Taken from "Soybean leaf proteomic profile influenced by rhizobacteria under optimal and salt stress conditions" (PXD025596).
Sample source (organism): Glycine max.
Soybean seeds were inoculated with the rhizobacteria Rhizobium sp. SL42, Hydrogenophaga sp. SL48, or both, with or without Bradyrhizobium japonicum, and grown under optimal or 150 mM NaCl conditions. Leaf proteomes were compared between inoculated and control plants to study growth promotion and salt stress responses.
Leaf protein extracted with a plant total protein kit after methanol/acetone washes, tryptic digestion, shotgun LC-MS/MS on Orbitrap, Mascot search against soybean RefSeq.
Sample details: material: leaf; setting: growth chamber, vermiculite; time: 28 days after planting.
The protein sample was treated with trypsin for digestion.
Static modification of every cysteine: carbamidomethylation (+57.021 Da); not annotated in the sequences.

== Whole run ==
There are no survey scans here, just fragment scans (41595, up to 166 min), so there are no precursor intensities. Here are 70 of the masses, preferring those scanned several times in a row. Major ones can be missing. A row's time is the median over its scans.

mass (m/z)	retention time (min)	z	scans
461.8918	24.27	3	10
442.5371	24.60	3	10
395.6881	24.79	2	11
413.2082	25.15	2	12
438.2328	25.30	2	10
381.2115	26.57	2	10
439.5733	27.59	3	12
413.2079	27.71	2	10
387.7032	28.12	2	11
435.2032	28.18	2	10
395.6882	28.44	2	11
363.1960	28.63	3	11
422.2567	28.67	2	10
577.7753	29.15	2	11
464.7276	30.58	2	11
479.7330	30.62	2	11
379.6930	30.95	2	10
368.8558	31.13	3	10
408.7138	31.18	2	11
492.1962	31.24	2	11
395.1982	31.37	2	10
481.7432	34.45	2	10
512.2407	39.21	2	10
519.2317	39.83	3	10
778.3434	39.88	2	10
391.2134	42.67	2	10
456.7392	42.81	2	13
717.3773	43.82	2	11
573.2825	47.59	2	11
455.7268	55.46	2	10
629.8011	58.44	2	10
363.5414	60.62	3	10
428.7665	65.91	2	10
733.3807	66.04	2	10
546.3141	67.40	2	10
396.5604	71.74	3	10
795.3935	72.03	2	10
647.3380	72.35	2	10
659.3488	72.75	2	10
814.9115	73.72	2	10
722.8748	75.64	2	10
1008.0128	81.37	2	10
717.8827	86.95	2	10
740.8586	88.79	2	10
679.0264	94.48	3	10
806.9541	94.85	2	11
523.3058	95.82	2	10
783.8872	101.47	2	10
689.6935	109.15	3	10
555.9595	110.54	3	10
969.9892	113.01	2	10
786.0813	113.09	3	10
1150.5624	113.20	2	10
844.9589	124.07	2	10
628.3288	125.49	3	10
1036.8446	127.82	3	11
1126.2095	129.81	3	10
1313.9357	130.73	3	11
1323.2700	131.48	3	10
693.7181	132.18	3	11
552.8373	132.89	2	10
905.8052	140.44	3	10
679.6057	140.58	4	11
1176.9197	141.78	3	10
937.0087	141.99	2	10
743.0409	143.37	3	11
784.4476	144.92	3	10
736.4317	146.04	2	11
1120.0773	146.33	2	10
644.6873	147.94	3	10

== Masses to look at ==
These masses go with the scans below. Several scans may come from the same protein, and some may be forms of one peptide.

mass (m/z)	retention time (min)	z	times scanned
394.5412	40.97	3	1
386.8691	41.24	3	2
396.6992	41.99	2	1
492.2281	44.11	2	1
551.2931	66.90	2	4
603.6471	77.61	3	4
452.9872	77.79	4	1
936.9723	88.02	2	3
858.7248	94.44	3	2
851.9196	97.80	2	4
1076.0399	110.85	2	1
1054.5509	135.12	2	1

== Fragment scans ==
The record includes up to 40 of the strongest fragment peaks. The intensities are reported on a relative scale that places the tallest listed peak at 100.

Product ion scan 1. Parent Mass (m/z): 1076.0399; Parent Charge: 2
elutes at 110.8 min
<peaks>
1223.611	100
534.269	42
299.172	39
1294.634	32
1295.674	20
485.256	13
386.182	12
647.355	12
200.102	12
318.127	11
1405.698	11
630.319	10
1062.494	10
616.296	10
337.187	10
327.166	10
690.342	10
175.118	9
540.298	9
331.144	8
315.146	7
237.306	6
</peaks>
Assigned peaks: 200.10 (internal AQ); 299.17 (b3); 315.15 (internal QW); 318.13 (internal WM); 327.17 (internal PGAT); 331.14 (internal IGC); 386.18 (internal AQW); 485.26 (b4); 534.27 (y5); 616.30 (b5); 630.32 (y6-17); 647.36 (y6); 1223.61 (y12); 1294.63 (y13); 1405.70 (y14-17)
Interpretation: VAQWMLQAPGATSYIGCIGK
Probability: 90%
Source protein: Adenosine kinase (GLYMA_13G144800, I1LZ92)

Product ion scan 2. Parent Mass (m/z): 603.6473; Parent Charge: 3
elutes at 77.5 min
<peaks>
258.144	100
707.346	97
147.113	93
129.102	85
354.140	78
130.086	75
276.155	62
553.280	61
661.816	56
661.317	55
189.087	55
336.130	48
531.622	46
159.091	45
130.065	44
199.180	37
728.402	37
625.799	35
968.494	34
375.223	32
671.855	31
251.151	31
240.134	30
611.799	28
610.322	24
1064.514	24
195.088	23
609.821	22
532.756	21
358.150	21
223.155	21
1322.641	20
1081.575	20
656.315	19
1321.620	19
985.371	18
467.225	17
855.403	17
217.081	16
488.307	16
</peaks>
Assigned peaks: 129.10 (y1-18); 130.09 (y1-17); 147.11 (y1); 159.09 (Imm-W); 189.09 (a2); 217.08 (b2); 223.16 (internal HL-28); 251.15 (internal HL); 258.14 (y2-18); 276.16 (y2); 336.13 (b3-18); 354.14 (b3); 375.22 (y3); 467.23 (b4); 488.31 (y4); 531.62 (y13^3); 532.76 (b9^2); 625.80 (b10^2); 661.32 (b11^2); 661.82 (b11^2 isotope); 671.86 (y11^2); 707.35 (b6-17); 728.40 (y12^2); 1064.51 (b9); 1321.62 (b11)
Interpretation: SEHLTRPENWALVEK
Probability: 99%
Source protein: Adenosine kinase (GLYMA_13G144800, I1LZ92)

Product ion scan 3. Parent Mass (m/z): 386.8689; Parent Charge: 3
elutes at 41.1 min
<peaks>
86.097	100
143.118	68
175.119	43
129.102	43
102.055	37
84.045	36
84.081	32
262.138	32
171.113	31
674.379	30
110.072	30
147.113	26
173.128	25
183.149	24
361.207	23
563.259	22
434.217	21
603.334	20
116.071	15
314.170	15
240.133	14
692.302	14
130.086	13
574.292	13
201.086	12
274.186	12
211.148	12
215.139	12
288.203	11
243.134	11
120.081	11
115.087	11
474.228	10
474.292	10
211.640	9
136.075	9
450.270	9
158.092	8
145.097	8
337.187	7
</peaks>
Assigned peaks: 84.05 (Imm-E-18); 84.08 (Imm-K-17); 86.10 (Imm-L/I); 102.06 (Imm-E); 120.08 (b2-18^2); 158.09 (y1-17); 175.12 (y1); 240.13 (b2-17); 274.19 (y2); 337.19 (b3-17); 434.22 (y3); 450.27 (b4-17); 563.26 (y4); 692.30 (y5)
Interpretation: QKPIEECVR
Probability: 99%
Source protein: a variant or close relative of Adenosine kinase (GLYMA_13G144800, I1LZ92)

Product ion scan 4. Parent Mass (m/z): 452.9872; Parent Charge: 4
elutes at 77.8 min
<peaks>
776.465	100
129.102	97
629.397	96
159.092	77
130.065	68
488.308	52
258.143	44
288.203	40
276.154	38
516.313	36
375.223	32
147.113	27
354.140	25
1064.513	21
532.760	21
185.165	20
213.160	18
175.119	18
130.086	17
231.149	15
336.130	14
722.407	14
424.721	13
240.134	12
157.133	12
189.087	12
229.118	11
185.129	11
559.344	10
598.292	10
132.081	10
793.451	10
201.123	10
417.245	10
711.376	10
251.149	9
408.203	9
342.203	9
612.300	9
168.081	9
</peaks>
Same neutral mass as scan 2, in a different charge state and at about the same time. Recurring here: scan 2's b3, b9, b9^2, y1, y2, y3 and y4.
Assigned peaks: 129.10 (y1-18); 130.09 (y1-17); 147.11 (y1); 159.09 (Imm-W); 189.09 (a2); 258.14 (y2-18); 276.15 (y2); 336.13 (b3-18); 342.20 (internal LVE); 354.14 (b3); 375.22 (y3); 488.31 (y4); 532.76 (b9^2); 559.34 (y5); 1064.51 (b9)
Interpretation: SEHLTRPENWALVEK
Probability: 99%
Source protein: Adenosine kinase (GLYMA_13G144800, I1LZ92)
Probable second peptide in the scan: KFLVELR (2+), giving 175.12 (y1); 288.20 (y2); 417.25 (y3); 516.31 (y4); 629.40 (y5); 776.47 (y6)

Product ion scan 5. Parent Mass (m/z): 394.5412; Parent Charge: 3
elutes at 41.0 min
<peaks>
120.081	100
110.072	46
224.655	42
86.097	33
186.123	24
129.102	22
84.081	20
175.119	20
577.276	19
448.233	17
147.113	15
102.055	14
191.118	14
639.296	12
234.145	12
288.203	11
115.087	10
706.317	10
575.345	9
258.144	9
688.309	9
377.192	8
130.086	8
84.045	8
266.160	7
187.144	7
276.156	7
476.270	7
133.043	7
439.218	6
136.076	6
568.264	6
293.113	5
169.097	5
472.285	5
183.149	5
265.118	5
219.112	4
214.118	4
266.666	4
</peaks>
Assigned peaks: 84.05 (Imm-E-18); 84.08 (Imm-K-17); 86.10 (Imm-L/I); 102.06 (Imm-E); 110.07 (Imm-H); 133.04 (Imm-C(cam)); 175.12 (y1); 266.16 (b2); 288.20 (y2); 448.23 (y3); 577.28 (y4); 688.31 (y5-18); 706.32 (y5)
Interpretation: HKPIEECIR
Probability: 99%
Source protein: Adenosine kinase (GLYMA_13G144800, I1LZ92)

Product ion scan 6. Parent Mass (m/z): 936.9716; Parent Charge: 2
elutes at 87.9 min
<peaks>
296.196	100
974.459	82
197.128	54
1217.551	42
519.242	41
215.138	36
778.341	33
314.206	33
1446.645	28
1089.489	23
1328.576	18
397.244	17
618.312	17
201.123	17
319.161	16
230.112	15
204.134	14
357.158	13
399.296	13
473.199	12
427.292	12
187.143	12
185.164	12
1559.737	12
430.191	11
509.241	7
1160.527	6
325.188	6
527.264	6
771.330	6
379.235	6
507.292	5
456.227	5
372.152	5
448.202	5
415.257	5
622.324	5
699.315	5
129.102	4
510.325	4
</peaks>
Assigned peaks: 129.10 (y1-18); 187.14 (a2); 197.13 (b2-18); 201.12 (internal TV); 204.13 (y2); 215.14 (b2); 230.11 (internal TQ); 296.20 (b3-18); 314.21 (b3); 319.16 (y3); 357.16 (internal PVC); 372.15 (internal QGAD); 399.30 (a4); 415.26 (internal TVIT); 427.29 (b4); 430.19 (y4-18); 448.20 (y4); 456.23 (internal PVCV); 510.33 (b5-18); 519.24 (y5); 527.26 (internal PVCVA); 618.31 (y6); 778.34 (y7); 974.46 (y9); 1089.49 (y10); 1160.53 (y11); 1217.55 (y12); 1328.58 (y13-17); 1446.65 (y14); 1559.74 (y15)
Interpretation: ITVITQGADPVCVAEDGK
Probability: 99%
Source protein: Adenosine kinase (GLYMA_13G144800, I1LZ92)

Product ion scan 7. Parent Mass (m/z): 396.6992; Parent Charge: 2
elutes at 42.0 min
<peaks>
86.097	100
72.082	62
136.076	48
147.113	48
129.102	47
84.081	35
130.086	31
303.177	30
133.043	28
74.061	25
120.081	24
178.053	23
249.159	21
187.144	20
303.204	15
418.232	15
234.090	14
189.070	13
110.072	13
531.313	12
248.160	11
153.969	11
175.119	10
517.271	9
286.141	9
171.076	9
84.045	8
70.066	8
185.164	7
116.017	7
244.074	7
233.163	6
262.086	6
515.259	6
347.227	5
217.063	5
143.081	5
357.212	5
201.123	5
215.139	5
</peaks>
Assigned peaks: 72.08 (Imm-V); 74.06 (Imm-T); 84.08 (Imm-K-17); 86.10 (Imm-L/I); 129.10 (y1-18); 130.09 (y1-17); 133.04 (a1); 147.11 (y1); 187.14 (internal TL-28); 215.14 (internal TL); 234.09 (a2); 244.07 (b2-18); 262.09 (b2); 286.14 (internal LDG); 303.20 (y3); 418.23 (y4); 531.31 (y5)
Interpretation: CTLDGVK
Probability: 98%
Source protein: Adenosine kinase (GLYMA_13G144800, I1LZ92)

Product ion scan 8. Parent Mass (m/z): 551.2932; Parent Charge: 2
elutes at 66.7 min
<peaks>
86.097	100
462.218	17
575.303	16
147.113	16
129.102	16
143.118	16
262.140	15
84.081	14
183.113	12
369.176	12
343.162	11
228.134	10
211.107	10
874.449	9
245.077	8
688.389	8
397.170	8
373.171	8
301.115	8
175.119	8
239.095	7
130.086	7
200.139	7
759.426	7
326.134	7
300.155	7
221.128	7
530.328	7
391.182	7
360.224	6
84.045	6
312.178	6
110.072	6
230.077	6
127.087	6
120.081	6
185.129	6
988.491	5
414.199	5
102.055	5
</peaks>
Assigned peaks: 84.05 (Imm-E-18); 84.08 (Imm-K-17); 86.10 (Imm-L/I); 102.06 (Imm-E); 129.10 (y1-18); 130.09 (y1-17); 147.11 (y1); 185.13 (internal AI); 200.14 (a2); 211.11 (b2-17); 228.13 (b2); 230.08 (internal ND); 245.08 (internal ED); 262.14 (y2); 300.16 (internal DAI); 301.12 (internal NDA); 326.13 (b3-17); 343.16 (b3); 373.17 (y3-18); 391.18 (y3); 397.17 (b4-17); 414.20 (b4); 462.22 (y4); 575.30 (y5); 688.39 (y6); 759.43 (y7); 874.45 (y8); 988.49 (y9)
Interpretation: LNDAILAEDK
Probability: 99%
Source protein: Adenosine kinase (GLYMA_13G144800, I1LZ92)

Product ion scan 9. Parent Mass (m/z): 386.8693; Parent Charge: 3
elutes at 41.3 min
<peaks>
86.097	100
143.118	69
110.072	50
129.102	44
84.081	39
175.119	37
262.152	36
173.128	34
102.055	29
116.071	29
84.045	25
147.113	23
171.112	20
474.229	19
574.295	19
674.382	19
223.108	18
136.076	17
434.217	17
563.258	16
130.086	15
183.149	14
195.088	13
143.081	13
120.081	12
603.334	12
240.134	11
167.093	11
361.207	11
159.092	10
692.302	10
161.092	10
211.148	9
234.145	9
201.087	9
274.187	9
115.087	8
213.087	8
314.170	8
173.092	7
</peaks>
The same precursor as scan 3 and at about the same time. The peaks in common include that scan's y1, y2, y3, y4 and y5.
Assigned peaks: 84.05 (Imm-E-18); 84.08 (Imm-K-17); 86.10 (Imm-L/I); 102.06 (Imm-E); 120.08 (b2-18^2); 175.12 (y1); 240.13 (b2-17); 274.19 (y2); 434.22 (y3); 563.26 (y4); 692.30 (y5)
Interpretation: QKPIEECVR
Probability: 99%
Source protein: a variant or close relative of Adenosine kinase (GLYMA_13G144800, I1LZ92)

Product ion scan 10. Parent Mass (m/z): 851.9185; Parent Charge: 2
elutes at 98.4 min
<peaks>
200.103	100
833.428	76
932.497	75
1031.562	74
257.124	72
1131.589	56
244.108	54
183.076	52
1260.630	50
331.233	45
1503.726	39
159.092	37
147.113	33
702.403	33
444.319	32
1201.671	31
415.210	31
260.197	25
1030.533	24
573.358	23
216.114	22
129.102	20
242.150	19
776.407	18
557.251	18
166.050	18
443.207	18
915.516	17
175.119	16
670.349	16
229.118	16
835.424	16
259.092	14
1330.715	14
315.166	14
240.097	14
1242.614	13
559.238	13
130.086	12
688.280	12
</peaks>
Assigned peaks: 129.10 (y1-18); 130.09 (y1-17); 147.11 (y1); 159.09 (Imm-W); 183.08 (b2-17); 200.10 (b2); 216.11 (internal GW-28); 229.12 (internal VE); 240.10 (b3-17); 244.11 (internal GW); 257.12 (b3); 259.09 (internal EE); 260.20 (y2); 331.23 (y3); 415.21 (a4); 443.21 (b4); 444.32 (y4); 573.36 (y5); 702.40 (y6); 915.52 (y8); 1030.53 (y9); 1131.59 (y10); 1242.61 (y11-18); 1260.63 (y11); 1503.73 (y13)
Interpretation: AQGWETDNVEEIALK
Probability: 99%
Source protein: Adenosine kinase (GLYMA_13G144800, I1LZ92)

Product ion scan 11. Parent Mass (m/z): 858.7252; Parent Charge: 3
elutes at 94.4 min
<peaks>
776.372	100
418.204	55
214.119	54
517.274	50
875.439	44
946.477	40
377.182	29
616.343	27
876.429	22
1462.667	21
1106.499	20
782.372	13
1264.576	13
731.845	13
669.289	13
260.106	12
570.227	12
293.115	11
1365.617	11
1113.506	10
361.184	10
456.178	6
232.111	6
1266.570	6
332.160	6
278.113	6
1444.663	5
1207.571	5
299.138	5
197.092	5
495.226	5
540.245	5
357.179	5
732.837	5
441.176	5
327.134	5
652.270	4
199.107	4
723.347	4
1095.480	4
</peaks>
Assigned peaks: 197.09 (b2-17); 199.11 (internal TP); 214.12 (b2); 232.11 (internal VC-28); 260.11 (internal VC); 278.11 (internal NY); 293.12 (internal YE); 299.14 (internal YY-28); 327.13 (internal YY); 357.18 (internal TPTG); 361.18 (y3); 377.18 (b3); 418.20 (y4); 441.18 (internal NYY); 456.18 (internal YYE); 517.27 (y5); 540.25 (b4); 616.34 (y6); 652.27 (b5-17); 669.29 (b5); 731.85 (y14^2); 776.37 (y7); 782.37 (b6); 875.44 (y8); 946.48 (y9); 1106.50 (y10); 1264.58 (y12); 1365.62 (y13); 1444.66 (y14-18); 1462.67 (y14)
Interpretation: VNYYEIDNTPTGTCAVCVVGGER
Probability: 99%
Source protein: Adenosine kinase (GLYMA_13G144800, I1LZ92)

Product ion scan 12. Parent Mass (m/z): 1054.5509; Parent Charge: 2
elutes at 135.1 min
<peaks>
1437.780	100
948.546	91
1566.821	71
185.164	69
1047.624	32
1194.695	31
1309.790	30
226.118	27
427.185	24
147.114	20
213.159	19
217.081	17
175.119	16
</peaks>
Assigned peaks: 147.11 (y1); 185.16 (a2); 213.16 (b2); 217.08 (internal DT); 948.55 (y9); 1047.62 (y10); 1194.70 (y11); 1437.78 (y14)
Interpretation: LVDTNGAGDAFVGGFLSQLVK
Probability: 90%
Source protein: Adenosine kinase (GLYMA_13G144800, I1LZ92)

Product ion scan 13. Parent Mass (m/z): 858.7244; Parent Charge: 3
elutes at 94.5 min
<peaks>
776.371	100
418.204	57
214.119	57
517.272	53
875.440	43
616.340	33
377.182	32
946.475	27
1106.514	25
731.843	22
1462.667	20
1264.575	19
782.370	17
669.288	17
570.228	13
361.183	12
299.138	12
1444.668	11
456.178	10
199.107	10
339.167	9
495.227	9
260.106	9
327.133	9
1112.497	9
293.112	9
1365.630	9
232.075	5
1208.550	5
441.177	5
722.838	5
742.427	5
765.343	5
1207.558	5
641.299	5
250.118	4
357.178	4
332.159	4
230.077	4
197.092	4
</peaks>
Same precursor as scan 11 and at about the same time. The peaks in common include that scan's y7, y8, y9, y10, y12, y13, y14 and y14^2.
Assigned peaks: 197.09 (b2-17); 199.11 (internal TP); 214.12 (b2); 230.08 (internal DN); 232.08 (internal CA); 260.11 (internal VC); 293.11 (internal YE); 299.14 (internal YY-28); 327.13 (internal YY); 357.18 (internal TPTG); 361.18 (y3); 377.18 (b3); 418.20 (y4); 441.18 (internal NYY); 456.18 (internal YYE); 517.27 (y5); 616.34 (y6); 669.29 (b5); 722.84 (y14-18^2); 731.84 (y14^2); 765.34 (b6-17); 776.37 (y7); 782.37 (b6); 875.44 (y8); 946.48 (y9); 1106.51 (y10); 1112.50 (b9); 1207.56 (y11); 1264.58 (y12); 1365.63 (y13); 1444.67 (y14-18); 1462.67 (y14)
Interpretation: VNYYEIDNTPTGTCAVCVVGGER
Probability: 99%
Source protein: Adenosine kinase (GLYMA_13G144800, I1LZ92)

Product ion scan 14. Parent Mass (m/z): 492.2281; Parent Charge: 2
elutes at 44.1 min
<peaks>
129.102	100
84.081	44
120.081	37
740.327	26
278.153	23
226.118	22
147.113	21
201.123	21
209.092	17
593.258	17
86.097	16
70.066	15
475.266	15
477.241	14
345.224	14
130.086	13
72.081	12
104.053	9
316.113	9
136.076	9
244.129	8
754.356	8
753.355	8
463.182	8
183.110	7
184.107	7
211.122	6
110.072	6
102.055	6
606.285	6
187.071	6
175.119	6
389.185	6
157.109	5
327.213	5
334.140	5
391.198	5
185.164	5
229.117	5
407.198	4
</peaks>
Assigned peaks: 84.08 (Imm-K-17); 102.06 (Imm-E); 104.05 (Imm-M); 120.08 (Imm-F); 129.10 (y1-18); 130.09 (y1-17); 147.11 (y1); 226.12 (b2-18); 244.13 (b2); 278.15 (y2); 316.11 (internal GEE); 334.14 (internal FGE); 389.19 (y3-18); 391.20 (b3); 407.20 (y3); 463.18 (internal FGEE); 593.26 (y5); 740.33 (y6)
Interpretation: DKFGEEMK
Probability: 99%
Source protein: Adenosine kinase (GLYMA_13G144800, I1LZ92)

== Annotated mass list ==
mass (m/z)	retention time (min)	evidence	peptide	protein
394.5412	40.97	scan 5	HKPIEECIR	Adenosine kinase (I1LZ92)
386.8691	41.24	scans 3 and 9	QKPIEECVR	a variant or close relative of Adenosine kinase (I1LZ92)
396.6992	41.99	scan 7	CTLDGVK	Adenosine kinase (I1LZ92)
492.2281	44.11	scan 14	DKFGEEMK	Adenosine kinase (I1LZ92)
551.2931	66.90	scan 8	LNDAILAEDK	Adenosine kinase (I1LZ92)
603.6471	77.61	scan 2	SEHLTRPENWALVEK	Adenosine kinase (I1LZ92)
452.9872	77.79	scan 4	SEHLTRPENWALVEK	Adenosine kinase (I1LZ92)
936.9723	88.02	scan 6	ITVITQGADPVCVAEDGK	Adenosine kinase (I1LZ92)
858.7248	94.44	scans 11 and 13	VNYYEIDNTPTGTCAVCVVGGER	Adenosine kinase (I1LZ92)
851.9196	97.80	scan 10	AQGWETDNVEEIALK	Adenosine kinase (I1LZ92)
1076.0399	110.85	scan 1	VAQWMLQAPGATSYIGCIGK	Adenosine kinase (I1LZ92)
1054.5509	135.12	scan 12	LVDTNGAGDAFVGGFLSQLVK	Adenosine kinase (I1LZ92)

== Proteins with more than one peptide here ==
- Scans 1, 2, 3, 4, 5, 6, 7, 8, 9, 10, 11, 12, 13 and 14: 11 peptides of Adenosine kinase (GLYMA_13G144800, I1LZ92) or of its close relatives.